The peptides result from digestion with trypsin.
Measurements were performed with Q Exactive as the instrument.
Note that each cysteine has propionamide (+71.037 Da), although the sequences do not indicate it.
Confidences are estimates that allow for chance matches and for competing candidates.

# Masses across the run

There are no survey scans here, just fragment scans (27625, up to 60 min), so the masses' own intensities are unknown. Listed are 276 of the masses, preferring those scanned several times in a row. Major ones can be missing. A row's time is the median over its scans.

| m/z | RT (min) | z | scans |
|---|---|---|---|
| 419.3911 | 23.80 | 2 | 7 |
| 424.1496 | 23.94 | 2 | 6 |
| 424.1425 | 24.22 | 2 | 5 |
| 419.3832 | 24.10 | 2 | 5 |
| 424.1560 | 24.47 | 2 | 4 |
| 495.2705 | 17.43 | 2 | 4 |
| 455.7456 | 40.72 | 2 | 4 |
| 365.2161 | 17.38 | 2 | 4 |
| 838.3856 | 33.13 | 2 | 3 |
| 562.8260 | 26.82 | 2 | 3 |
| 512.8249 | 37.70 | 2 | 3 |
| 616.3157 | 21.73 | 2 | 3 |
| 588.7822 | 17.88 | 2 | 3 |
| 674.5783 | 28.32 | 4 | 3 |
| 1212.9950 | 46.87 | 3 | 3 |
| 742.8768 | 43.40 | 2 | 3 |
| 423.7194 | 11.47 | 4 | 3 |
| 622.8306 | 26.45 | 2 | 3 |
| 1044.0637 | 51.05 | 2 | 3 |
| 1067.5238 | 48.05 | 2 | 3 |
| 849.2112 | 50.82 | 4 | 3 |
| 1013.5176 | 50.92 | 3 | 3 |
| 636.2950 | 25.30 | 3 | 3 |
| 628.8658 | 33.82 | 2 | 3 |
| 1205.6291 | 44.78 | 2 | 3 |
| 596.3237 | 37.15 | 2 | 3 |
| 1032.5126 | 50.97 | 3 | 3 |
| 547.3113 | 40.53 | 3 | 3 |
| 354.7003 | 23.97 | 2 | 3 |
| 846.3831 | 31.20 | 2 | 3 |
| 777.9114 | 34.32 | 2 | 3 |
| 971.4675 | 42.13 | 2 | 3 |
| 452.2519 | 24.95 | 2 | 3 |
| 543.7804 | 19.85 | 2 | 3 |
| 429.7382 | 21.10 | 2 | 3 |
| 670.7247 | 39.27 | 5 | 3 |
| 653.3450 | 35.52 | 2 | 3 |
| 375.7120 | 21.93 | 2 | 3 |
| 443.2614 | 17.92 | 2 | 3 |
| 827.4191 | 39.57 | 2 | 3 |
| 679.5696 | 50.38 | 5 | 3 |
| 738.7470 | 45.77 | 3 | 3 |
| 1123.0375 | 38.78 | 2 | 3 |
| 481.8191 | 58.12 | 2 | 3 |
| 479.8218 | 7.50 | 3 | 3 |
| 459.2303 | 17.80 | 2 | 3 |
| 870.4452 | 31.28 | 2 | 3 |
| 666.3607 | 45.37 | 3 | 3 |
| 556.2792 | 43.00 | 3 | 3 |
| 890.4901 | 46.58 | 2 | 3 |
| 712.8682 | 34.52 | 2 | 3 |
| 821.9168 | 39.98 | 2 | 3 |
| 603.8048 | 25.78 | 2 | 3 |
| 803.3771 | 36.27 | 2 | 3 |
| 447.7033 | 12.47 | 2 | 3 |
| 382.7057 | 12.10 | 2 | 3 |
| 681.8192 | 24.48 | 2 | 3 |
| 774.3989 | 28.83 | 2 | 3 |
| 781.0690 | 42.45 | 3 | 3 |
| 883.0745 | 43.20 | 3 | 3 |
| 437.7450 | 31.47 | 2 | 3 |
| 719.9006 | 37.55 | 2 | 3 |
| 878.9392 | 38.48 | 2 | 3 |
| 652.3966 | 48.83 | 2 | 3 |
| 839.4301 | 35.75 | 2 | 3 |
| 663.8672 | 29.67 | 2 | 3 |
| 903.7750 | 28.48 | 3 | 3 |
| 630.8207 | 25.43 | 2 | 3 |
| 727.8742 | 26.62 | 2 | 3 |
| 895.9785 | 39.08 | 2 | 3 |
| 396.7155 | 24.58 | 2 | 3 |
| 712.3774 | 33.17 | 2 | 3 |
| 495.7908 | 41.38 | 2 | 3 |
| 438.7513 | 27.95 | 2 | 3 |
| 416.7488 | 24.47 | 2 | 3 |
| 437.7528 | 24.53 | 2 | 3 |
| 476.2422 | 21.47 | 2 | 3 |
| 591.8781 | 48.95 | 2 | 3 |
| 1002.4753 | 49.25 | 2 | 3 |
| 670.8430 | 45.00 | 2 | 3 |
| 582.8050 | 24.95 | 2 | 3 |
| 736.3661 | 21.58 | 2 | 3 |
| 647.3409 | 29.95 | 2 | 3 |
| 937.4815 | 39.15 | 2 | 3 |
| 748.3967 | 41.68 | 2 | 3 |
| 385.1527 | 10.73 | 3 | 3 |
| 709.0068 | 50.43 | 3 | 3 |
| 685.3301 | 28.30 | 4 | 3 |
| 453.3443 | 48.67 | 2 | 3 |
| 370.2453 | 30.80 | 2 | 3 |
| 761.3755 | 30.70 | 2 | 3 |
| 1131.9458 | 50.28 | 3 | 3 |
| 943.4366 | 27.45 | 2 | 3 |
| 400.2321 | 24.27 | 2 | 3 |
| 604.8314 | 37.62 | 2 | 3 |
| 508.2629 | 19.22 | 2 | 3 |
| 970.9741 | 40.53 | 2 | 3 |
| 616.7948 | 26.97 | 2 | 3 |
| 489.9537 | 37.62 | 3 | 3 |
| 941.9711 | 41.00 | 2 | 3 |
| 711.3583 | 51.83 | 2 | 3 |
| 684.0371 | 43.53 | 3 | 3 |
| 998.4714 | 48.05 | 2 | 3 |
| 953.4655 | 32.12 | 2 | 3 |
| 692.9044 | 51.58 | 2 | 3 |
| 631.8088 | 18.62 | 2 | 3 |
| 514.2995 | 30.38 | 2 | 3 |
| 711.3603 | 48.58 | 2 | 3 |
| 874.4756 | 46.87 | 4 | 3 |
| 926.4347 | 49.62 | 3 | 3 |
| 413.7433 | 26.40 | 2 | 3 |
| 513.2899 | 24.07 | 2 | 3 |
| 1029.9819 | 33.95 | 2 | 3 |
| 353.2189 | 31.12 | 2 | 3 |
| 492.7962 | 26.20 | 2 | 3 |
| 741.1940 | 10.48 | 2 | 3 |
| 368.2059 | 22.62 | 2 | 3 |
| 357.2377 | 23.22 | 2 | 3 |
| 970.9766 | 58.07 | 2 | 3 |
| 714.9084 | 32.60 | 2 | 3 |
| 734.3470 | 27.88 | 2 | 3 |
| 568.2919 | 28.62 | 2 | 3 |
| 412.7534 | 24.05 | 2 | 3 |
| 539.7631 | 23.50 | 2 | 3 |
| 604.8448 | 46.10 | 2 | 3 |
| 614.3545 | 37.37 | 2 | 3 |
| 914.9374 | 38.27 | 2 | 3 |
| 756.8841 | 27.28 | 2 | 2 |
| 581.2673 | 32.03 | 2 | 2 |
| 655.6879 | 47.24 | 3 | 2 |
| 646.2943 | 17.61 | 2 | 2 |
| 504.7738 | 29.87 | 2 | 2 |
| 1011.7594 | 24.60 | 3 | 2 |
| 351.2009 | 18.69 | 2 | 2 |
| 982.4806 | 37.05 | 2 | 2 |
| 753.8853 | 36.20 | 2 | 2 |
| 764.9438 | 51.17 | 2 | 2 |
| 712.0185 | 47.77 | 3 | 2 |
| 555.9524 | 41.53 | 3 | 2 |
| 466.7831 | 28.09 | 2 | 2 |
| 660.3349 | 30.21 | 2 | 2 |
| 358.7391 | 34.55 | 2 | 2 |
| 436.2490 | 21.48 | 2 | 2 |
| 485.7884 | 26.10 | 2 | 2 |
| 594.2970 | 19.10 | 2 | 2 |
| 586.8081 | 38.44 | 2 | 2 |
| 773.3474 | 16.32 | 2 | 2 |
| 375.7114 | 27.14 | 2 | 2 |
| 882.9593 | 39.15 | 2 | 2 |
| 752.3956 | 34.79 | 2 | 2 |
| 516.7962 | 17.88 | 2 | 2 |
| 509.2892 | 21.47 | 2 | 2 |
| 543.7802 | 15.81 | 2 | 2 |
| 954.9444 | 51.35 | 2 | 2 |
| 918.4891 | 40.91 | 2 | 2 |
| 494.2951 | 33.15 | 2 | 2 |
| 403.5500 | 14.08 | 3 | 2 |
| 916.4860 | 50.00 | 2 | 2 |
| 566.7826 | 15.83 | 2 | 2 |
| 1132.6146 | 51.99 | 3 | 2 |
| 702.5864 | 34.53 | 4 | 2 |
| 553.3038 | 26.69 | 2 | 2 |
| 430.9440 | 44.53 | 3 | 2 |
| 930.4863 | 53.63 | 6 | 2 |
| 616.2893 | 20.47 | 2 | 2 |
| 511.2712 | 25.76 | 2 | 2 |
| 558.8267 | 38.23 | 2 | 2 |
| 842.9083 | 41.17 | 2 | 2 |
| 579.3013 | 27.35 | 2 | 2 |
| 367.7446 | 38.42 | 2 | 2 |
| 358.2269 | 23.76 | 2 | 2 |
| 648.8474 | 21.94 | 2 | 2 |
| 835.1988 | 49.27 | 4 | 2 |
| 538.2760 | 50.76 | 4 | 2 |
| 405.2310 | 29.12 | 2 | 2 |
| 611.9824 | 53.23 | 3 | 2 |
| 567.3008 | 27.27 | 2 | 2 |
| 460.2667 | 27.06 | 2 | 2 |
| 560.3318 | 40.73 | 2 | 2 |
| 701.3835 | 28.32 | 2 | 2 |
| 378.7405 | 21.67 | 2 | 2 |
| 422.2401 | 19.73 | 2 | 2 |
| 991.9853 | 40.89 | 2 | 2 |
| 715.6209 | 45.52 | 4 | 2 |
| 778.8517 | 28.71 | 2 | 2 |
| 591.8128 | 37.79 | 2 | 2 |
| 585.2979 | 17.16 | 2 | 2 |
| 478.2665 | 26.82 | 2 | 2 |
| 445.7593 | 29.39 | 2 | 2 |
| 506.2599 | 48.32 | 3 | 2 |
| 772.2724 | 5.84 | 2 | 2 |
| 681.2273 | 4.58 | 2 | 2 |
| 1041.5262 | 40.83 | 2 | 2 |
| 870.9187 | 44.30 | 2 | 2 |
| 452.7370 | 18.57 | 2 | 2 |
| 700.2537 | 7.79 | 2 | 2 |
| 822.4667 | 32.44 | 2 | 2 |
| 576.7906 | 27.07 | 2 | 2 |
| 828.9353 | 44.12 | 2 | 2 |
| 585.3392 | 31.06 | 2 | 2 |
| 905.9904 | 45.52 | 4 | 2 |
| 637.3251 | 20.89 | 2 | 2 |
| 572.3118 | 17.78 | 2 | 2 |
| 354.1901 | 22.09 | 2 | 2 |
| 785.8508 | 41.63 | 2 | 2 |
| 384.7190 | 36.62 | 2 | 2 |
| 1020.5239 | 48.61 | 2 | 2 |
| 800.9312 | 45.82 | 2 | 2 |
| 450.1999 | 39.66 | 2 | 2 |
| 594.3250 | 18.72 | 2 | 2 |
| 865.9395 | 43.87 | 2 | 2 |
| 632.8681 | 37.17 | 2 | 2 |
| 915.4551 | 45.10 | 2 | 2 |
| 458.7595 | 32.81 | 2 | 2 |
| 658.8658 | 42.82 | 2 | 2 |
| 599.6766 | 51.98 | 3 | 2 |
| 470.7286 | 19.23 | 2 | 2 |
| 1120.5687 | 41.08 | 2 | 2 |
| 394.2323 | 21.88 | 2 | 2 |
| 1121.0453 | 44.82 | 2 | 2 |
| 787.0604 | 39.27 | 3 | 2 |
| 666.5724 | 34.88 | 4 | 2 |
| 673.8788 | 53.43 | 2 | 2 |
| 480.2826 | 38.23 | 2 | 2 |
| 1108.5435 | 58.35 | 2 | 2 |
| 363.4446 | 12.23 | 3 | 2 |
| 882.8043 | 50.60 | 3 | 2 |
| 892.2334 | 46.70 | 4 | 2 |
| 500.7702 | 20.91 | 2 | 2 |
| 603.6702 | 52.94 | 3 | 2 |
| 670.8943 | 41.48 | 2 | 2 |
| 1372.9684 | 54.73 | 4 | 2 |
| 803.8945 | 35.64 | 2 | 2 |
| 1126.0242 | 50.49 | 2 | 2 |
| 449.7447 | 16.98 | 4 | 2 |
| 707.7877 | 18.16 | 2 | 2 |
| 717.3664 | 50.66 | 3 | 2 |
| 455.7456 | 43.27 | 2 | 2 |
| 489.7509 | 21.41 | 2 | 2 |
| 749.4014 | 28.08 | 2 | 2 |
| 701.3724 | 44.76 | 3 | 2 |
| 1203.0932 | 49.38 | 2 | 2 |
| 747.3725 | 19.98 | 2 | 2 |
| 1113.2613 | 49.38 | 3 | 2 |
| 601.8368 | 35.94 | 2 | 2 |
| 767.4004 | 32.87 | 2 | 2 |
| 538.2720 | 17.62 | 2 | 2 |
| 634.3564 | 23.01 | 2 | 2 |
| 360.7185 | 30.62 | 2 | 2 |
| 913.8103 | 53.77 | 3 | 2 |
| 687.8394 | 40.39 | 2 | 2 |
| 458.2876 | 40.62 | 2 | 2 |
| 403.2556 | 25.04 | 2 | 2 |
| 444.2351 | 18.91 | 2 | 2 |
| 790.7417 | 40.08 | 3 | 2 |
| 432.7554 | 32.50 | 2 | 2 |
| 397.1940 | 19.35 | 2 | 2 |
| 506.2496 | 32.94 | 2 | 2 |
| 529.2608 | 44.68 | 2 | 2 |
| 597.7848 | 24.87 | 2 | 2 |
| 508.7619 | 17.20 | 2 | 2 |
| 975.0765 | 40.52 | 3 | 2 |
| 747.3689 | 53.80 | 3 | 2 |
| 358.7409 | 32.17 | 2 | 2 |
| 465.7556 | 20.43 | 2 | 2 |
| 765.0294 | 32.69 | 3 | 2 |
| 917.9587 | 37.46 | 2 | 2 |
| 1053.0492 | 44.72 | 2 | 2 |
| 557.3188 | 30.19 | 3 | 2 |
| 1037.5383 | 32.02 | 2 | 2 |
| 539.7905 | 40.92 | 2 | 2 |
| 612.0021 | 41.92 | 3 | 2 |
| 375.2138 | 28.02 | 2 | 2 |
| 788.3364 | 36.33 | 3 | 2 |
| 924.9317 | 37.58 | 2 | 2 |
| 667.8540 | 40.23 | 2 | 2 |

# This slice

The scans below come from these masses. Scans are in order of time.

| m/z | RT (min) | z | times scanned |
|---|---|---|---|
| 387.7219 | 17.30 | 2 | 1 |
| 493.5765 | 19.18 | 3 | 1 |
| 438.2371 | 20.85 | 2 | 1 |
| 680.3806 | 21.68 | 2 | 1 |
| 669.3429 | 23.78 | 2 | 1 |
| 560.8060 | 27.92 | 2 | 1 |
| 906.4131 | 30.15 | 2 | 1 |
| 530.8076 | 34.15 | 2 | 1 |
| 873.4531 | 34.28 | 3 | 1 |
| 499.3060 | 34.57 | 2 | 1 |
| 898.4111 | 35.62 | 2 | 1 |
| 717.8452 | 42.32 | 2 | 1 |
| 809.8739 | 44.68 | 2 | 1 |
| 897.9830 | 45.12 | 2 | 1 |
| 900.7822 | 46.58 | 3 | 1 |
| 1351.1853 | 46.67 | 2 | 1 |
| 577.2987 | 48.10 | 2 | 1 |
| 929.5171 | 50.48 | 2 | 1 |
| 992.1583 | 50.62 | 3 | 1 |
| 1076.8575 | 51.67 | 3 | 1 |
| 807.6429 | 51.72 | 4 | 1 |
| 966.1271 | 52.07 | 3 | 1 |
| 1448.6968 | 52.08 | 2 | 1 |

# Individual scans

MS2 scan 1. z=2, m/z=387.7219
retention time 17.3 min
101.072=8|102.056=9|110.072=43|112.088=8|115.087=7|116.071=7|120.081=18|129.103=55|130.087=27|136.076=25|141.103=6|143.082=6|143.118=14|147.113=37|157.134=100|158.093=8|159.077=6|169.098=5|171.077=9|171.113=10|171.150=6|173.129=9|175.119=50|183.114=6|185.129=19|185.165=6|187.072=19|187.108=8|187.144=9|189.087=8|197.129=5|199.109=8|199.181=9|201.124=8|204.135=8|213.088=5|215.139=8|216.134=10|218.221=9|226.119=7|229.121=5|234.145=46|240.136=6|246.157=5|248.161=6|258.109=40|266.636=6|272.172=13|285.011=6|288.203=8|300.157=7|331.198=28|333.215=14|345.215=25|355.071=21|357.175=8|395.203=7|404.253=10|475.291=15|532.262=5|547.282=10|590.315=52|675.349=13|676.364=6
Best candidate: ALDAAVSK (confidence 0.99)
Fragment matches: 157.134 [a2] | 129.103 [y1-H2O] | 590.315 [y6] | 234.145 [y2] | 258.109 [internal DAA] | 147.113 [y1] | 130.087 [y1-NH3] | 185.129 [b2] | 475.291 [y5] | 333.215 [y3] | 404.253 [y4] | 216.134 [y2-H2O] | 357.175 [internal DAAV] | 300.157 [b3]

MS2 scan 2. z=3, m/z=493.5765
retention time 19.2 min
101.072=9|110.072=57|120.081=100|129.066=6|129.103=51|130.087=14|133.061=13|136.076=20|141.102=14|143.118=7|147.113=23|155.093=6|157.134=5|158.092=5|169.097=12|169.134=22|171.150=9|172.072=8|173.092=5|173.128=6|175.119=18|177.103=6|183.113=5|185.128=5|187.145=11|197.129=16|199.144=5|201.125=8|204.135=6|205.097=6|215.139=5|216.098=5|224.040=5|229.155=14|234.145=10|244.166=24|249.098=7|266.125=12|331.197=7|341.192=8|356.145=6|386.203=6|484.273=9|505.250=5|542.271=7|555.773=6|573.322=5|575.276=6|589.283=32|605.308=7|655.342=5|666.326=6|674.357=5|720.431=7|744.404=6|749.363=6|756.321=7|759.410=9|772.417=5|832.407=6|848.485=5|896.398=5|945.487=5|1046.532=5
Best candidate: FGNNTDLKPEESK (confidence 0.99)
Fragment matches: 120.081 [immonium F] | 129.103 [y1-H2O] | 589.283 [y5] | 147.113 [y1] | 130.087 [y1-NH3] | 234.145 [y2] | 666.326 [y12 2+] | 356.145 [internal PEE] | 205.097 [b2] | 177.103 [a2] | 1046.532 [y9] | 945.487 [y8] | 173.092 [y3-H2O 2+]

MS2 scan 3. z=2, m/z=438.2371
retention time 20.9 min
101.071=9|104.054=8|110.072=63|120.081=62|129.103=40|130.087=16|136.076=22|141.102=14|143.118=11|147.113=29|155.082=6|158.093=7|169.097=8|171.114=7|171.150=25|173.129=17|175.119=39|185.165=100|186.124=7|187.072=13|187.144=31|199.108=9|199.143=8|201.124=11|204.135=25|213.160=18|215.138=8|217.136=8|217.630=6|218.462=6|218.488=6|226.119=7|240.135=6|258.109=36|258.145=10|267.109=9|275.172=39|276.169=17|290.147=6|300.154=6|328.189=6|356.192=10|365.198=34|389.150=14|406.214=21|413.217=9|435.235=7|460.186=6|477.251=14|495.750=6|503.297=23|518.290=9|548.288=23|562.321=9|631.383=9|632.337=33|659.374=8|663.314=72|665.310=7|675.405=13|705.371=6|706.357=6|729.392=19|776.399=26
Best candidate: VLDAAMAGK (confidence 0.99)
Fragment matches: 185.165 [a2] | 663.314 [y7] | 129.103 [y1-H2O] | 275.172 [y3] | 258.109 [internal DAA] | 147.113 [y1] | 776.399 [y8] | 204.135 [y2] | 548.288 [y6] | 406.214 [y4] | 213.160 [b2] | 130.087 [y1-NH3] | 477.251 [y5] | 389.150 [internal DAAM] | 258.145 [y3-NH3] | 104.054 [immonium M] | 186.124 [y2-H2O] | 328.189 [b3] | 300.154 [internal LDA]

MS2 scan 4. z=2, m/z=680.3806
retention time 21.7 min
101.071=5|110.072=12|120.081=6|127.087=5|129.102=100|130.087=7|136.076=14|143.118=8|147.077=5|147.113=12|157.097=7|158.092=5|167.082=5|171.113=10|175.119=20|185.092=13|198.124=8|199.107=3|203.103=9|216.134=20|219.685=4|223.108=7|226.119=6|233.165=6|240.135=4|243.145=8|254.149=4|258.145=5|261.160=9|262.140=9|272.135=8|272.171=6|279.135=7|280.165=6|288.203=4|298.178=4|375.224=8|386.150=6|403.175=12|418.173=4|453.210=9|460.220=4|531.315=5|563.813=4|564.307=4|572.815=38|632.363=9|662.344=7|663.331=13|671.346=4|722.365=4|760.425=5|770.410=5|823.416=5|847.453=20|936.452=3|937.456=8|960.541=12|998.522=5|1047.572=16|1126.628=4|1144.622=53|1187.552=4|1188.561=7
Best candidate: SKPSLSQTGVLDK (confidence 0.99)
Fragment matches: 129.102 [y1-H2O] | 1144.622 [y11] | 572.815 [y11 2+] | 847.453 [y8] | 216.134 [b2] | 1047.572 [y10] | 147.113 [y1] | 960.541 [y9] | 262.140 [y2] | 632.363 [y6] | 375.224 [y3] | 198.124 [b2-H2O] | 130.087 [y1-NH3] | 280.165 [internal PSL-H2O] | 531.315 [y5] | 101.071 [immonium Q] | 760.425 [y7] | 258.145 [internal TGV] | 563.813 [y11-H2O 2+] | 240.135 [internal TGV-H2O] | 298.178 [internal PSL] | 564.307 [y11-NH3 2+] | 199.107 [b2-NH3]

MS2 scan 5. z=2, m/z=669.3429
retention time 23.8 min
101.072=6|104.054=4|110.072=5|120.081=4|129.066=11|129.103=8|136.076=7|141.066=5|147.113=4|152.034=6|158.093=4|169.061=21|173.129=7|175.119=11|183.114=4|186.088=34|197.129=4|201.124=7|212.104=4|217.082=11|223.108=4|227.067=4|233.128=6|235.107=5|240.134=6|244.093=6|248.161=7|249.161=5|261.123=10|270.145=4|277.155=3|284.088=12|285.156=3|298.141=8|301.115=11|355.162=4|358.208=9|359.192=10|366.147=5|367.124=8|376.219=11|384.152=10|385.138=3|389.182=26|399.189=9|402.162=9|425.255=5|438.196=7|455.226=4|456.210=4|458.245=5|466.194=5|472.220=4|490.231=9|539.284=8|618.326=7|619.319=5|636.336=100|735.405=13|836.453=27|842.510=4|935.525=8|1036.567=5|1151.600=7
Best candidate: GQDTVTVPYQTK at M+1 (confidence 0.99)
Fragment matches: 636.336 [y5] | 186.088 [b2] | 836.453 [y7] | 389.182 [internal PYQ] | 169.061 [b2-NH3] | 735.405 [y6] | 284.088 [b3-NH3] | 301.115 [b3] | 217.082 [internal DT] | 376.219 [y3] | 384.152 [b4-H2O] | 261.123 [internal PY] | 359.192 [y3-NH3] | 402.162 [b4] | 358.208 [y3-H2O] | 490.231 [internal PYQT] | 935.525 [y8] | 129.103 [y1-H2O] | 539.284 [y4] | 136.076 [immonium Y] | 201.124 [internal TV] | 1151.600 [y10] | 173.129 [internal TV-CO] | 248.161 [y2] | 618.326 [y5-H2O] | 101.072 [immonium Q] | 233.128 [internal PY-CO] | 244.093 [internal QD] | 1036.567 [y9] | 147.113 [y1] | 197.129 [internal VP] | 158.093 [a2] | 183.114 [internal TV-H2O] | 385.138 [b4-NH3]

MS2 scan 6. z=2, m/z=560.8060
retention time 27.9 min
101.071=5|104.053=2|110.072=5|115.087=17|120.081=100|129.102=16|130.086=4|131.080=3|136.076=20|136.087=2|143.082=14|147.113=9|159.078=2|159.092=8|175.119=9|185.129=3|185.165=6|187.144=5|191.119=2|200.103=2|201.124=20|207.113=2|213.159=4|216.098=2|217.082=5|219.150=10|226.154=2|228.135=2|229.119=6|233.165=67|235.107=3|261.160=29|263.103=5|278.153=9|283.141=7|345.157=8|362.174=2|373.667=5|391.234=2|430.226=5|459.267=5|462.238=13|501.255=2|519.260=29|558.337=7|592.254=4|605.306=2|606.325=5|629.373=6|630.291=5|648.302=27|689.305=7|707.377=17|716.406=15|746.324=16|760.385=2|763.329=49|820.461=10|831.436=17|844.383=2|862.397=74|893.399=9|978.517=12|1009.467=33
Best candidate: AAGTITSQLMK (confidence 0.90)
Fragment matches: 707.377 [y6] | 115.087 [a2] | 129.102 [y1-H2O] | 143.082 [b2] | 978.517 [y9] | 820.461 [y7] | 278.153 [y2] | 147.113 [y1] | 283.141 [b4-H2O] | 101.071 [immonium Q] | 606.325 [y5] | 130.086 [y1-NH3] | 104.053 [immonium M] | 391.234 [y3] | 200.103 [b3]

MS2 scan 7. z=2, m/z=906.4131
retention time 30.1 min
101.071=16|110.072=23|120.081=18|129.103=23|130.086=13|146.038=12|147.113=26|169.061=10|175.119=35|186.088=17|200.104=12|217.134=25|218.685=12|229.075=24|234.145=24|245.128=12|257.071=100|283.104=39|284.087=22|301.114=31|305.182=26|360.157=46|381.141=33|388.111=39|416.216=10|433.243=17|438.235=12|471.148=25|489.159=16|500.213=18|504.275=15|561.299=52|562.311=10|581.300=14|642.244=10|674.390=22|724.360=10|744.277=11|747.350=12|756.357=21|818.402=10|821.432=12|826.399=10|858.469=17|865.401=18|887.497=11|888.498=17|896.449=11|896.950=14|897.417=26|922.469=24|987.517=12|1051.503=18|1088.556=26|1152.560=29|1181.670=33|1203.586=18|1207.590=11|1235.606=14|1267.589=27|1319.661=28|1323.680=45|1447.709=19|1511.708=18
Best candidate: QGDPFDTETM[Oxidation]IGAQASK (confidence 0.99)
Fragment matches: 561.299 [y6] | 360.157 [internal DPF] | 283.104 [b3-H2O] | 381.141 [b4-NH3] | 301.114 [b3] | 1152.560 [y11] | 1267.589 [y12] | 305.182 [y3] | 147.113 [y1] | 1088.556 [y11-CH4SO] | 217.134 [internal PF-CO] | 922.469 [y9] | 234.145 [y2] | 129.103 [y1-H2O] | 674.390 [y7] | 284.087 [b3-NH3] | 756.357 [y14 2+] | 1447.709 [y14-CH4SO] | 120.081 [immonium F] | 1203.586 [y12-CH4SO] | 1511.708 [y14] | 1051.503 [y10] | 433.243 [y4] | 858.469 [y9-CH4SO] | 186.088 [b2] | 101.071 [a1] | 504.275 [y5] | 130.086 [y1-NH3] | 245.128 [internal PF] | 200.104 [internal AQ] | 987.517 [y10-CH4SO] | 747.350 [y14-H2O 2+] | 724.360 [y14-CH4SO 2+] | 416.216 [y4-NH3] | 169.061 [b2-NH3]

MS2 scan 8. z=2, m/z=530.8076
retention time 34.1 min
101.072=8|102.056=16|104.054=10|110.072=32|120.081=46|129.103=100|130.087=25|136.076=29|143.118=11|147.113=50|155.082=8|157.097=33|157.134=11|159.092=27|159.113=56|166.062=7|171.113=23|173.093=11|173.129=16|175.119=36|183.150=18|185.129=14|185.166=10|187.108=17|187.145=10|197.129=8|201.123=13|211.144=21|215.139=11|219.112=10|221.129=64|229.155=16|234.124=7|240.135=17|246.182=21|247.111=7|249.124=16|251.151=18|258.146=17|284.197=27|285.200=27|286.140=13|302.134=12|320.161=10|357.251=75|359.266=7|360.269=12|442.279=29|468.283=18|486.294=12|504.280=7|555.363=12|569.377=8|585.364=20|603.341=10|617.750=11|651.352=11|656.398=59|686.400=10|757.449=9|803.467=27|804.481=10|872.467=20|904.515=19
Best candidate: GVTFAVEPIK (confidence 0.99)
Fragment matches: 129.103 [a2] | 357.251 [y3] | 656.398 [y6] | 147.113 [y1] | 120.081 [immonium F] | 157.097 [b2] | 803.467 [y7] | 130.087 [y1-NH3] | 585.364 [y5] | 904.515 [y8] | 468.283 [y4-H2O] | 258.146 [b3] | 240.135 [b3-H2O] | 102.056 [immonium E] | 486.294 [y4] | 320.161 [internal TFA]
Another precursor seems to contribute: SVDAMIPIGR, charge 2, m/z 529.79; its peaks: 175.119 [y1] | 187.108 [b2] | 302.134 [b3] | 442.279 [y4] | 555.363 [y5] | 686.400 [y6] | 872.467 [y8]

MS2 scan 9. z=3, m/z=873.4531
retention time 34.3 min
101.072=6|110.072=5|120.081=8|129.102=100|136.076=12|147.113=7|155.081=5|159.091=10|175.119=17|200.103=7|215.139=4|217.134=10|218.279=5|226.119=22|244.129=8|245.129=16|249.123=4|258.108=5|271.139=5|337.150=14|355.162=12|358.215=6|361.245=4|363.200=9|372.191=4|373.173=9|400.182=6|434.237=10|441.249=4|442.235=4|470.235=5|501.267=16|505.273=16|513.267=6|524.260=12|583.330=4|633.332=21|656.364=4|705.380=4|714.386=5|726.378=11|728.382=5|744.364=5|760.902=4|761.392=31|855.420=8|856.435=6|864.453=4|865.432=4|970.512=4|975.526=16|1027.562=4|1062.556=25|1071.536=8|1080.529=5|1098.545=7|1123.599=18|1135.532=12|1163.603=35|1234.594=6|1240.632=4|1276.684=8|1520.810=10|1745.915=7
Best candidate: EDKPTSSKPGAPFITSTLQQAASTR (confidence 0.99)
Fragment matches: 1163.603 [y11] | 761.392 [y7] | 1062.556 [y10] | 226.119 [internal PGA] | 633.332 [y6] | 1123.599 [y22 2+] | 175.119 [y1] | 245.129 [internal PF] | 501.267 [internal PTSSK] | 505.273 [y5] | 975.526 [y9] | 355.162 [b3-H2O] | 217.134 [internal PF-CO] | 434.237 [y4] | 1520.810 [y14] | 373.173 [b3] | 363.200 [y3] | 855.420 [b8-H2O] | 1276.684 [y12] | 244.129 [internal DK] | 120.081 [immonium F] | 1098.545 [b11] | 1745.915 [y17] | 200.103 [internal QA] | 358.215 [internal PFI] | 101.072 [immonium Q] | 744.364 [y7-NH3] | 155.081 [internal PG] | 728.382 [b14 2+] | 1080.529 [b11-H2O] | 271.139 [internal QAA] | 215.139 [internal IT] | 864.453 [y17-H2O 2+] | 760.902 [y14 2+] | 583.330 [internal PGAPFI] | 441.249 [internal LQQA] | 372.191 [y7-H2O 2+]

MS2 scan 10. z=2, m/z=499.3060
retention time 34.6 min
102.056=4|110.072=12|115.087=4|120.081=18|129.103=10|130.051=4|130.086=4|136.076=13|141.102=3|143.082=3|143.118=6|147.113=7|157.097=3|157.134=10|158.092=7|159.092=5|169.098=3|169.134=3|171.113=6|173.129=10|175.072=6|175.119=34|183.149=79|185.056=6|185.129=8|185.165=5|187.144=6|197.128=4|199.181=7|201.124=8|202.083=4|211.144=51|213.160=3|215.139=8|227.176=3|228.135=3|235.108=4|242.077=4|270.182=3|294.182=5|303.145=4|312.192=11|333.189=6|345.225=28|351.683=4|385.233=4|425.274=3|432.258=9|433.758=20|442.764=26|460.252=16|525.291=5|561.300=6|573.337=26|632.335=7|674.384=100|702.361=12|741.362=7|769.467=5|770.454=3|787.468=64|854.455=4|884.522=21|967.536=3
Best candidate: LPLTIDAVR (confidence 0.99)
Fragment matches: 674.384 [y6] | 183.149 [a2] | 787.468 [y7] | 211.144 [b2] | 175.119 [y1] | 345.225 [y3] | 442.764 [y8 2+] | 573.337 [y5] | 884.522 [y8] | 433.758 [y8-H2O 2+] | 460.252 [y4] | 312.192 [internal PLT] | 215.139 [internal LT] | 158.092 [y1-NH3] | 143.118 [internal AV-CO] | 187.144 [internal LT-CO] | 171.113 [internal AV] | 294.182 [internal PLT-H2O] | 385.233 [y7-H2O 2+] | 197.128 [internal LT-H2O] | 425.274 [b4]

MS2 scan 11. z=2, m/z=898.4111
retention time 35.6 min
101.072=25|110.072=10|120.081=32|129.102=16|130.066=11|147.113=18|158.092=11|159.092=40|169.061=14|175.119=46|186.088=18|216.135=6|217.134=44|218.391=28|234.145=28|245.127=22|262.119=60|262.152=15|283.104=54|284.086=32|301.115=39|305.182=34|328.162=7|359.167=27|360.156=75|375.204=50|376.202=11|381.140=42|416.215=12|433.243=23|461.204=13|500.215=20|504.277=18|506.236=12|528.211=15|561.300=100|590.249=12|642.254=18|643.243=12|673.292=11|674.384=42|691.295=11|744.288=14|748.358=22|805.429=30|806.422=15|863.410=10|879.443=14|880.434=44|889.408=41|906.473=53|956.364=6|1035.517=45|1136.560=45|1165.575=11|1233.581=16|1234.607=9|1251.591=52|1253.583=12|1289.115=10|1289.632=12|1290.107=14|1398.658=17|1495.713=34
Relative to scan 7, the neutral mass is about 16.00 Da lighter. Recurring here: scan 7's b3, y1, y2, y3, y4, y5, y6 and y7. Shifted by that mass: scan 7's y9 to 906.473, y10 to 1035.517, y11 to 1136.560, y12 to 1251.591, y14 to 1495.713.
Best candidate: QGDPFDTETMIGAQASK (confidence 0.99)
Fragment matches: 561.300 [y6] | 360.156 [internal DPF] | 283.104 [b3-H2O] | 906.473 [y9] | 1251.591 [y12] | 1035.517 [y10] | 1136.560 [y11] | 217.134 [internal PF-CO] | 674.384 [y7] | 381.140 [b4-NH3] | 889.408 [prec-H2O 2+] | 301.115 [b3] | 1495.713 [y14] | 305.182 [y3] | 284.086 [b3-NH3] | 120.081 [immonium F] | 805.429 [y8] | 234.145 [y2] | 101.072 [a1] | 433.243 [y4] | 245.127 [internal PF] | 748.358 [y14 2+] | 186.088 [b2] | 504.277 [y5] | 147.113 [y1] | 642.254 [b6-H2O] | 1398.658 [y13] | 129.102 [y1-H2O] | 1233.581 [y12-H2O] | 528.211 [b5-NH3] | 169.061 [b2-NH3] | 744.288 [b7-NH3] | 461.204 [internal PFDT] | 416.215 [y4-NH3] | 643.243 [b6-NH3] | 590.249 [internal PFDTE] | 158.092 [a2] | 691.295 [internal PFDTET] | 328.162 [internal GAQA] | 216.135 [y2-H2O]

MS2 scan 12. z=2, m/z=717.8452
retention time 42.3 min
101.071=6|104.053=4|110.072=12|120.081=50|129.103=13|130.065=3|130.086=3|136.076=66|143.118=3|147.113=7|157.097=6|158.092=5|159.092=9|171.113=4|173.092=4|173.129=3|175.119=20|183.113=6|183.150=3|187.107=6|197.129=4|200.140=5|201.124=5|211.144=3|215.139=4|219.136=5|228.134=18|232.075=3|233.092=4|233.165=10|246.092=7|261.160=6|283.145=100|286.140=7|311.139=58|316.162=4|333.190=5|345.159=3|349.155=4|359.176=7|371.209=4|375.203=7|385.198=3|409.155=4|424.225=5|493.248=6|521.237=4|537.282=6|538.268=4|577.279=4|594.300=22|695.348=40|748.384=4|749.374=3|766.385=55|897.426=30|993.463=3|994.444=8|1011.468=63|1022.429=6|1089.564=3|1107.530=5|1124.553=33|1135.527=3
Best candidate: YFINMATGGFGTR (confidence 0.99)
Fragment matches: 283.145 [a2] | 136.076 [immonium Y] | 1011.468 [y10] | 311.139 [b2] | 766.385 [y8] | 120.081 [immonium F] | 695.348 [y7] | 1124.553 [y11] | 897.426 [y9] | 594.300 [y6] | 175.119 [y1] | 228.134 [internal IN] | 233.165 [internal FI-CO] | 994.444 [y10-NH3] | 375.203 [internal FIN] | 359.176 [internal INM] | 246.092 [internal NM] | 261.160 [internal FI] | 537.282 [y5] | 1107.530 [y11-NH3] | 424.225 [b3] | 333.190 [y3] | 158.092 [y1-NH3] | 200.140 [internal IN-CO] | 577.279 [y6-NH3] | 538.268 [b4] | 104.053 [immonium M] | 173.092 [internal AT] | 521.237 [b4-NH3] | 316.162 [y3-NH3] | 993.463 [y10-H2O]

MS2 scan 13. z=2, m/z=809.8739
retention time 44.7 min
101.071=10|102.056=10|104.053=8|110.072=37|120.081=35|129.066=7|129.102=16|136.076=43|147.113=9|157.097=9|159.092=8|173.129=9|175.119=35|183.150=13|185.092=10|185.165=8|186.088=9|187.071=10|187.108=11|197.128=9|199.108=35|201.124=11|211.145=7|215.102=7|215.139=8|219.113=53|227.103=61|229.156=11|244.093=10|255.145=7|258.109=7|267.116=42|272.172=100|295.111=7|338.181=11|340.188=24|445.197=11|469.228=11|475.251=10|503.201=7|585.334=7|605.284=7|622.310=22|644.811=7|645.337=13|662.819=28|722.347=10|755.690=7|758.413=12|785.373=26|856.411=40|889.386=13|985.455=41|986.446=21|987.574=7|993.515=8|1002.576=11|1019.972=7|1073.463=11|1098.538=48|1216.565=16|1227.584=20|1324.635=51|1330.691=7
Best candidate: YMPELEAYFHYR (confidence 0.99)
Fragment matches: 227.103 [internal PE] | 1324.635 [y10] | 1098.538 [y8] | 136.076 [immonium Y] | 267.116 [a2] | 985.455 [y7] | 856.411 [y6] | 110.072 [immonium H] | 175.119 [y1] | 120.081 [immonium F] | 199.108 [internal PE-CO] | 662.819 [y10 2+] | 785.373 [y5] | 340.188 [internal PEL] | 622.310 [y4] | 1227.584 [y9] | 338.181 [y2] | 469.228 [internal PELE] | 102.056 [immonium E] | 104.053 [immonium M] | 605.284 [y4-NH3] | 295.111 [b2] | 503.201 [b4-H2O]

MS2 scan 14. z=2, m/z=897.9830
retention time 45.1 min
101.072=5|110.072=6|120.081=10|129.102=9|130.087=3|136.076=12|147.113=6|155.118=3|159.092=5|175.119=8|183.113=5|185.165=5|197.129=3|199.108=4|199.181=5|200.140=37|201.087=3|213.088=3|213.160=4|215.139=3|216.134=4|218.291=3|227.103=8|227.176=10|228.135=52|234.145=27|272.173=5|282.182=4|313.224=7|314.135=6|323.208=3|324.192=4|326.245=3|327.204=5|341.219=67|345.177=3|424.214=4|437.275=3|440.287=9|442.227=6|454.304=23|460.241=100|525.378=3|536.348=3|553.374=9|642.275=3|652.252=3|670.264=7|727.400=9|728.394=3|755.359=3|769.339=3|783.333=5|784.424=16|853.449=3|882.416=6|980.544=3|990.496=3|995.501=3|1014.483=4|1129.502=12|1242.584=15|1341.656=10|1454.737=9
Best candidate: NLILVIDDDGPGIPESK (confidence 0.99)
Fragment matches: 460.241 [y4] | 341.219 [b3] | 228.135 [b2] | 200.140 [a2] | 234.145 [y2] | 454.304 [b4] | 784.424 [y8] | 1242.584 [y12] | 1129.502 [y11] | 1341.656 [y13] | 227.176 [internal LI] | 1454.737 [y14] | 553.374 [b5] | 129.102 [y1-H2O] | 727.400 [y7] | 227.103 [internal PE] | 313.224 [a3] | 442.227 [y4-H2O] | 314.135 [internal PES] | 882.416 [y9-NH3] | 147.113 [y1] | 199.181 [internal LI-CO] | 185.165 [internal LV-CO] | 324.192 [b3-NH3] | 199.108 [internal PE-CO] | 1014.483 [y10] | 216.134 [y2-H2O] | 213.160 [internal LV] | 130.087 [y1-NH3] | 323.208 [b3-H2O] | 345.177 [y3-H2O] | 525.378 [a5] | 437.275 [b4-NH3] | 536.348 [b5-NH3] | 326.245 [internal ILV]

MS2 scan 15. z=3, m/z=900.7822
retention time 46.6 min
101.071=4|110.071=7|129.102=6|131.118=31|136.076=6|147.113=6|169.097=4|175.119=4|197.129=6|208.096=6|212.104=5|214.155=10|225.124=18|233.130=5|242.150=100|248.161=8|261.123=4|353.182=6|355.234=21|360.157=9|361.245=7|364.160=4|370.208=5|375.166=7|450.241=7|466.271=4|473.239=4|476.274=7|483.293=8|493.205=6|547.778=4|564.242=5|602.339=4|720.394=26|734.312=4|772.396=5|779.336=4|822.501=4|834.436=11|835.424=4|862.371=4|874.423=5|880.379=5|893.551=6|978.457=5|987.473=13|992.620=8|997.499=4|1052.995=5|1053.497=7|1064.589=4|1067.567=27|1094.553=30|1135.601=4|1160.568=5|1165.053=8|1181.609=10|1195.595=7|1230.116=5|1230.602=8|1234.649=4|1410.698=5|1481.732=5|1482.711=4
Best candidate: LQIQIMPEHEASQTPYNPFDLTK (confidence 0.99)
Fragment matches: 242.150 [b2] | 1094.553 [y9] | 720.394 [y6] | 355.234 [b3] | 225.124 [b2-NH3] | 987.473 [y17 2+] | 834.436 [y7] | 214.155 [a2] | 360.157 [internal PFD] | 483.293 [b4] | 248.161 [y2] | 1165.053 [y20-NH3 2+] | 1195.595 [y10] | 1053.497 [y18 2+ M+1] | 361.245 [y3] | 375.166 [internal PYN] | 476.274 [y4] | 110.071 [immonium H] | 136.076 [immonium Y] | 493.205 [internal PEHE] | 129.102 [y1-H2O] | 147.113 [y1] | 1481.732 [y13] | 233.130 [internal PY-CO] | 370.208 [internal QIQ] | 874.423 [y15 2+] | 564.242 [internal PEHEA] | 212.104 [internal NP] | 978.457 [y17-H2O 2+] | 1052.995 [y18 2+] | 1410.698 [y12] | 466.271 [b4-NH3] | 734.312 [internal PYNPFD] | 364.160 [internal PEH] | 101.071 [immonium Q] | 261.123 [internal PY] | 547.778 [y9 2+] | 473.239 [internal PFDL] | 997.499 [y8]
Another precursor seems to contribute: KPAAVILEAVQGEGGVNPAPAEWLQR, charge 3, m/z 900.82; its peaks: 175.119 [y1] | 602.339 [y4] | 893.551 [b9] | 992.620 [b10] | 1067.567 [y9] | 1181.609 [y10]

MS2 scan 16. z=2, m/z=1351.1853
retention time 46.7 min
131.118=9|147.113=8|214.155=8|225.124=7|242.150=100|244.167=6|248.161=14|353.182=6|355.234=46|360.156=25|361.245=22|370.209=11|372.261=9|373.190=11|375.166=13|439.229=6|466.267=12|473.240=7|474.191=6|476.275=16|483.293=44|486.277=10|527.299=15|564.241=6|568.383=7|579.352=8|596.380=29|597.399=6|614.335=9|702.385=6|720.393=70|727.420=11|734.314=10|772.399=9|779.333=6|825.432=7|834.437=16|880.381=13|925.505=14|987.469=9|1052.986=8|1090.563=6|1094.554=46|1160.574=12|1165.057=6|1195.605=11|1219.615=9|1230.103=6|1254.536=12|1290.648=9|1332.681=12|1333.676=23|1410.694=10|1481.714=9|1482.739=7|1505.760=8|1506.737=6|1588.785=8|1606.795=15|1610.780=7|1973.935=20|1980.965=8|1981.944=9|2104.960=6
Best candidate: LQIQIMPEHEASQTPYNPFDLTK at M+1 (confidence 0.90)
Fragment matches: 242.150 [b2] | 720.393 [y6] | 1094.554 [y9] | 355.234 [b3] | 483.293 [b4] | 596.380 [b5] | 360.156 [internal PFD] | 361.245 [y3] | 1973.935 [y17] | 476.275 [y4] | 834.437 [y7] | 1606.795 [b14] | 248.161 [y2] | 375.166 [internal PYN] | 466.267 [b4-NH3] | 1195.605 [y10] | 727.420 [b6] | 370.209 [internal QIQ] | 373.190 [internal QIM] | 486.277 [internal IQIM] | 734.314 [internal PYNPFD] | 1410.694 [y12] | 1219.615 [b10] | 1290.648 [b11] | 1481.714 [y13] | 987.469 [y17 2+] | 1505.760 [b13] | 1980.965 [b17] | 1588.785 [b14-H2O] | 147.113 [y1] | 214.155 [a2] | 1052.986 [y18 2+] | 579.352 [b5-NH3] | 225.124 [b2-NH3] | 473.240 [internal PFDL] | 1610.780 [y14] | 568.383 [a5] | 564.241 [internal PEHEA] | 2104.960 [y18] | 1090.563 [b9] | 1230.103 [y21 2+] | 702.385 [y6-H2O] | 1165.057 [y20-NH3 2+]

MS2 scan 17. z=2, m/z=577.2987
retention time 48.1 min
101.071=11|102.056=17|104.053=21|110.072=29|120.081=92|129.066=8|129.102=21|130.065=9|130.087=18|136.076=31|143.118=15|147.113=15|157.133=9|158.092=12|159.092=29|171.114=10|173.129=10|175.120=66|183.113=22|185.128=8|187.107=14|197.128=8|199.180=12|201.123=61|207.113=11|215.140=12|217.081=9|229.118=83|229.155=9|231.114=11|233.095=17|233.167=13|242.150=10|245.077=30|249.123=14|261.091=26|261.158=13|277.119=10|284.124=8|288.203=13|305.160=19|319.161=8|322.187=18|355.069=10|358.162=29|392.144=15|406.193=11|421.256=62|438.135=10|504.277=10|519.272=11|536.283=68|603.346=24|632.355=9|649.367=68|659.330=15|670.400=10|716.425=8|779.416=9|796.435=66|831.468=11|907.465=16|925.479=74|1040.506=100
Best candidate: IDEFIDVFR (confidence 0.99)
Fragment matches: 1040.506 [y8] | 120.081 [immonium F] | 229.118 [b2] | 925.479 [y7] | 649.367 [y5] | 536.283 [y4] | 175.120 [y1] | 796.435 [y6] | 421.256 [y3] | 201.123 [a2] | 245.077 [internal DE] | 358.162 [b3] | 305.160 [y2-NH3] | 322.187 [y2] | 102.056 [immonium E] | 907.465 [y7-H2O] | 392.144 [internal DEF] | 249.123 [internal EF-CO] | 233.167 [internal FI-CO] | 261.158 [internal FI] | 158.092 [y1-NH3] | 277.119 [internal EF] | 779.416 [y6-NH3] | 217.081 [internal DE-CO]

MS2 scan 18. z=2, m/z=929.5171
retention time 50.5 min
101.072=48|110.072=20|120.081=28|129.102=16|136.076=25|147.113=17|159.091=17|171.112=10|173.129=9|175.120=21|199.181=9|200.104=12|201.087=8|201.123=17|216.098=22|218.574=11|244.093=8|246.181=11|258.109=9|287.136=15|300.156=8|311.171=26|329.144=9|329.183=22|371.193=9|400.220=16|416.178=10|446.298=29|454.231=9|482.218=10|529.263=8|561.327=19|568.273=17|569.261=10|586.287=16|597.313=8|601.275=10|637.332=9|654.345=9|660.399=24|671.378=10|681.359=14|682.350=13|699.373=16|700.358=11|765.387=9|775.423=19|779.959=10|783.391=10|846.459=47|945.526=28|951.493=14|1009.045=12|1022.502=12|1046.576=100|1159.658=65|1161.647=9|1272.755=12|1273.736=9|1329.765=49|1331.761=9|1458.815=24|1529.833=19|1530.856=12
Best candidate: LSQAEGLITVADVDSLVK (confidence 0.99)
Fragment matches: 1046.576 [y10] | 1159.658 [y11] | 1329.765 [y13] | 101.072 [immonium Q] | 846.459 [y8] | 446.298 [y4] | 945.526 [y9] | 311.171 [b3-H2O] | 1458.815 [y14] | 660.399 [y6] | 329.183 [b3] | 216.098 [internal SQ] | 1529.833 [y15] | 561.327 [y5] | 775.423 [y7] | 201.123 [b2] | 568.273 [b6-H2O] | 147.113 [y1] | 400.220 [b4] | 586.287 [b6] | 129.102 [y1-H2O] | 699.373 [b7] | 287.136 [internal SQA] | 681.359 [b7-H2O] | 1272.755 [y12] | 200.104 [internal QA] | 246.181 [y2] | 416.178 [internal SQAE] | 569.261 [b6-NH3] | 171.112 [internal GL] | 671.378 [a7] | 329.144 [internal QAE] | 258.109 [internal AEG] | 371.193 [internal AEGL] | 173.129 [a2] | 300.156 [internal EGL] | 529.263 [b5] | 201.087 [internal AE]

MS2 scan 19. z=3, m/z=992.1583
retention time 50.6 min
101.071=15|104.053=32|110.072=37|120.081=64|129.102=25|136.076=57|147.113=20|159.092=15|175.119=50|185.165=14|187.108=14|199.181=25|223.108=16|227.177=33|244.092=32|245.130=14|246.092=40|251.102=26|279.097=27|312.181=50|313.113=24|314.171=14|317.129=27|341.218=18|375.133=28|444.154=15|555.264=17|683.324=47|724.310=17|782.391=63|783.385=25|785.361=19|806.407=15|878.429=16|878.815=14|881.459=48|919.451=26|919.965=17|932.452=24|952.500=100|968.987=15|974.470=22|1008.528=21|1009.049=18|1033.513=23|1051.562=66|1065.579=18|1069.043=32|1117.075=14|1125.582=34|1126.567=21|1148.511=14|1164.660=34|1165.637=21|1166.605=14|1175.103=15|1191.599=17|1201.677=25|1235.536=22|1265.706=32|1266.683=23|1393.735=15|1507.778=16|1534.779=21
Best candidate: MNESYVLAEVSNENQTLVAVVQQDHR at M+1 (confidence 0.99)
Fragment matches: 952.500 [y8] | 1051.562 [y9] | 782.391 [y6] | 136.076 [immonium Y] | 175.119 [y1] | 312.181 [y2] | 881.459 [y7] | 683.324 [y5] | 246.092 [b2] | 110.072 [immonium H] | 1164.660 [y10] | 1125.582 [y20 2+] | 104.053 [immonium M] | 1265.706 [y11] | 1069.043 [y19 2+] | 244.092 [internal NE] | 375.133 [b3] | 919.451 [y16 2+] | 251.102 [internal SY] | 1033.513 [y18 2+] | 555.264 [y4] | 724.310 [b6] | 1507.778 [y13] | 223.108 [internal SY-CO] | 444.154 [b4-H2O] | 968.987 [y17 2+] | 101.071 [immonium Q] | 1393.735 [y12] | 1175.103 [y21 2+] | 187.108 [internal VS] | 1166.605 [y21-NH3 2+] | 314.171 [internal LAE] | 1117.075 [y20-NH3 2+]

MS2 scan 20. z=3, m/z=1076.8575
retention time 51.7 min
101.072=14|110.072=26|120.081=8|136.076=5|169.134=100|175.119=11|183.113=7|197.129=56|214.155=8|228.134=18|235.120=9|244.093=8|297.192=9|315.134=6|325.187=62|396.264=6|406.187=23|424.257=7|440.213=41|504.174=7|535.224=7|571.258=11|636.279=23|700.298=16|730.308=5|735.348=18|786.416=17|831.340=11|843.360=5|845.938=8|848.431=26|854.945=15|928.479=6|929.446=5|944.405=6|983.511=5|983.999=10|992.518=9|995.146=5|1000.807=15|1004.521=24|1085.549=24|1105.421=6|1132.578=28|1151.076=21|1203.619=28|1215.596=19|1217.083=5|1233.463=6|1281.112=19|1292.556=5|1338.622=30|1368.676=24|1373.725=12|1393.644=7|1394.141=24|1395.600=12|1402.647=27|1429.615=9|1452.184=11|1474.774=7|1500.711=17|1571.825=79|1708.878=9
Best candidate: AGVPVQDMEMWQFHPTGIAGAGVLVTEGCR at M+1 (confidence 0.99)
Fragment matches: 169.134 [internal VP-CO] | 1571.825 [y16] | 325.187 [b4] | 197.129 [internal VP] | 440.213 [internal PVQD] | 1338.622 [y24 2+] | 1132.578 [y11] | 1203.619 [y12] | 1402.647 [y25 2+] | 110.072 [immonium H] | 848.431 [y7] | 1394.141 [y25-NH3 2+] | 1085.549 [y20 2+] | 1004.521 [y9] | 406.187 [y3] | 636.279 [y5] | 1151.076 [y21 2+] | 1281.112 [y23 2+] | 1215.596 [y22 2+] | 735.348 [y6] | 228.134 [b3] | 786.416 [y16 2+] | 1500.711 [y27 2+] | 700.298 [internal PVQDME] | 854.945 [y17 2+] | 1000.807 [y27 3+] | 101.072 [a2] | 1373.725 [y14] | 175.119 [y1] | 571.258 [internal PVQDM] | 1452.184 [y26 2+] | 983.999 [y19-NH3 2+] | 1708.878 [y17] | 297.192 [a4] | 992.518 [y19 2+] | 235.120 [internal HP] | 244.093 [internal QD] | 845.938 [y17-H2O 2+] | 120.081 [immonium F] | 1474.774 [y15] | 1393.644 [y25-H2O 2+] | 504.174 [internal QDME] | 424.257 [b5] | 928.479 [y18 2+] | 396.264 [a5] | 983.511 [y19-H2O 2+]

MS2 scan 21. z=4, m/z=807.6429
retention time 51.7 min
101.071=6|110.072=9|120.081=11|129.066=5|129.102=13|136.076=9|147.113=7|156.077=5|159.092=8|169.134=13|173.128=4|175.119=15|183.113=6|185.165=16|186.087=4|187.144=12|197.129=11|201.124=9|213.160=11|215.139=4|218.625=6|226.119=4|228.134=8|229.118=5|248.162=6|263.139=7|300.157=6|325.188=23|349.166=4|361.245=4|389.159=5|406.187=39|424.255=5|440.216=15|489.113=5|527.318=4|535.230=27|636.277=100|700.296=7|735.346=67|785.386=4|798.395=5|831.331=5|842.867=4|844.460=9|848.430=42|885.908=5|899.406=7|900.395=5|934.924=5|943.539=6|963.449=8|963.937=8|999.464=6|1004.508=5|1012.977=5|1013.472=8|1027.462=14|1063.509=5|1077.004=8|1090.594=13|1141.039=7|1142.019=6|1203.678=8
Best candidate: AGVPVQDMEMWQFHPTGIAGAGVLVTEGCR (confidence 0.99)
Fragment matches: 636.277 [y5] | 735.346 [y6] | 848.430 [y7] | 406.187 [y3] | 535.230 [y4] | 325.188 [b4] | 185.165 [internal VL-CO] | 175.119 [y1] | 440.216 [internal PVQD] | 169.134 [internal VP-CO] | 120.081 [immonium F] | 213.160 [internal VL] | 197.129 [internal VP] | 201.124 [internal VT] | 110.072 [immonium H] | 228.134 [b3] | 1013.472 [b18 2+ M+1] | 1077.004 [b20 2+] | 159.092 [immonium W] | 1141.039 [b22 2+] | 700.296 [internal PVQDME] | 183.113 [internal VT-H2O] | 101.071 [a2] | 1012.977 [b18 2+] | 129.066 [b2] | 424.255 [b5] | 389.159 [y3-NH3] | 173.128 [internal VT-CO] | 186.087 [internal GAG] | 349.166 [y2]

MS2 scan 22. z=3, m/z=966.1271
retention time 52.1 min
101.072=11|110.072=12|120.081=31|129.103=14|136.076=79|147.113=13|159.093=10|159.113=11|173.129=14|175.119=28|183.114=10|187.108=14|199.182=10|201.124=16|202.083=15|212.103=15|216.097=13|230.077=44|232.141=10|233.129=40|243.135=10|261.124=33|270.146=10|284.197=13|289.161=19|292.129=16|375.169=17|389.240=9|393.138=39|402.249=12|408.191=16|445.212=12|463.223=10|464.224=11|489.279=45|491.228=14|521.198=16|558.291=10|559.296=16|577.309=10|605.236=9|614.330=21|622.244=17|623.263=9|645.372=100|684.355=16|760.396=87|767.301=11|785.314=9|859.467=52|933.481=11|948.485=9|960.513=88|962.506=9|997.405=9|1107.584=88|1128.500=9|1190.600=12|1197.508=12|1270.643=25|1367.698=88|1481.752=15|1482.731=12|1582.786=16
Best candidate: NDYQTYTELSVTNPYFTVDGVSLGGR (confidence 0.99)
Fragment matches: 645.372 [y7] | 960.513 [y10] | 1107.584 [y11] | 1367.698 [y13] | 760.396 [y8] | 136.076 [immonium Y] | 859.467 [y9] | 489.279 [y5] | 230.077 [b2] | 233.129 [internal PY-CO] | 393.138 [b3] | 261.124 [internal PY] | 120.081 [immonium F] | 175.119 [y1] | 1270.643 [y12] | 289.161 [y3] | 622.244 [b5] | 375.169 [internal NPY] | 292.129 [internal YQ] | 201.124 [internal LS] | 408.191 [internal PYF] | 521.198 [b4] | 1582.786 [y15] | 684.355 [y13 2+] | 1481.752 [y14] | 212.103 [internal NP] | 202.083 [a2] | 173.129 [internal LS-CO] | 187.108 [internal SV] | 216.097 [internal TN] | 1197.508 [b10-H2O] | 402.249 [y4] | 767.301 [b6-H2O] | 101.072 [immonium Q] | 159.113 [internal SV-CO] | 463.223 [internal FTVD] | 232.141 [y2] | 183.114 [internal LS-H2O] | 243.135 [internal EL] | 1128.500 [b9] | 785.314 [b6] | 997.405 [b8-H2O]

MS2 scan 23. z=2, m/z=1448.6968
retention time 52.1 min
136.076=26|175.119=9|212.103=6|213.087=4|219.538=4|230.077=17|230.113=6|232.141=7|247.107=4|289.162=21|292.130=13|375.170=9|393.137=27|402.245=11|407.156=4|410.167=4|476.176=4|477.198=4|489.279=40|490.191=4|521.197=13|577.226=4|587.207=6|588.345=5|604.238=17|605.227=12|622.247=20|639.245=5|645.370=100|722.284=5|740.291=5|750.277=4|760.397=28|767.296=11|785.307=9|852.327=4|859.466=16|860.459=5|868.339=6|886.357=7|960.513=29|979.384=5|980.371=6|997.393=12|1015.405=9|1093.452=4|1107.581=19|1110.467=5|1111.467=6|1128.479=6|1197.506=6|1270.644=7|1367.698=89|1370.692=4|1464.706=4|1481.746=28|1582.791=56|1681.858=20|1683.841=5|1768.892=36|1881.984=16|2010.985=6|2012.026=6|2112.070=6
The same neutral mass as scan 22, at another charge and at about the same time. Recurring here: that scan's y8, y9, y10, y11, y12, y13, y14 and y15.
Best candidate: NDYQTYTELSVTNPYFTVDGVSLGGR (confidence 0.90)
Fragment matches: 645.370 [y7] | 1367.698 [y13] | 1582.791 [y15] | 489.279 [y5] | 1768.892 [y17] | 960.513 [y10] | 760.397 [y8] | 1481.746 [y14] | 393.137 [b3] | 136.076 [immonium Y] | 289.162 [y3] | 622.247 [b5] | 1681.858 [y16] | 1107.581 [y11] | 230.077 [b2] | 604.238 [b5-H2O] | 1881.984 [y18] | 859.466 [y9] | 521.197 [b4] | 292.130 [internal YQ] | 605.227 [b5-NH3] | 997.393 [b8-H2O] | 402.245 [y4] | 767.296 [b6-H2O] | 1015.405 [b8] | 785.307 [b6] | 175.119 [y1] | 375.170 [internal NPY] | 886.357 [b7] | 1270.644 [y12] | 232.141 [y2] | 230.113 [internal QT] | 1128.479 [b9] | 1111.467 [b9-NH3] | 868.339 [b7-H2O] | 2112.070 [y20] | 1197.506 [b10-H2O] | 212.103 [internal NP] | 588.345 [y6] | 1110.467 [b9-H2O] | 407.156 [internal DYQ] | 1464.706 [y14-NH3]

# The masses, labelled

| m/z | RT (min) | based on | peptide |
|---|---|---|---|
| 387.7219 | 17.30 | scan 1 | ALDAAVSK |
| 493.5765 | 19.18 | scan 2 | FGNNTDLKPEESK |
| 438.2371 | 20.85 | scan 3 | VLDAAMAGK |
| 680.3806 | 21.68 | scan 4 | SKPSLSQTGVLDK |
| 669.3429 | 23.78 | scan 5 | GQDTVTVPYQTK at M+1 |
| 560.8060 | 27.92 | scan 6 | AAGTITSQLMK |
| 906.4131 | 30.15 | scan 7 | QGDPFDTETM[Oxidation]IGAQASK |
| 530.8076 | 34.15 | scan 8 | GVTFAVEPIK |
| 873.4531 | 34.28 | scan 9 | EDKPTSSKPGAPFITSTLQQAASTR |
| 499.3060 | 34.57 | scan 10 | LPLTIDAVR |
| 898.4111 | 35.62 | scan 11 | QGDPFDTETMIGAQASK |
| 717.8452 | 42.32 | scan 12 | YFINMATGGFGTR |
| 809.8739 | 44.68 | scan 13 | YMPELEAYFHYR |
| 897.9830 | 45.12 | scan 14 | NLILVIDDDGPGIPESK |
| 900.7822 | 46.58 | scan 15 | LQIQIMPEHEASQTPYNPFDLTK |
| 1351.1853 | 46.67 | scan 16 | LQIQIMPEHEASQTPYNPFDLTK at M+1 |
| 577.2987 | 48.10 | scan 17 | IDEFIDVFR |
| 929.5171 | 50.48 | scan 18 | LSQAEGLITVADVDSLVK |
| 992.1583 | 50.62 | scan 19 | MNESYVLAEVSNENQTLVAVVQQDHR at M+1 |
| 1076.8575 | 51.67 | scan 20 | AGVPVQDMEMWQFHPTGIAGAGVLVTEGCR at M+1 |
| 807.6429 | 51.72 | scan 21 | AGVPVQDMEMWQFHPTGIAGAGVLVTEGCR |
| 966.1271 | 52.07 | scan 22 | NDYQTYTELSVTNPYFTVDGVSLGGR |
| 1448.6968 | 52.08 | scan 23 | NDYQTYTELSVTNPYFTVDGVSLGGR |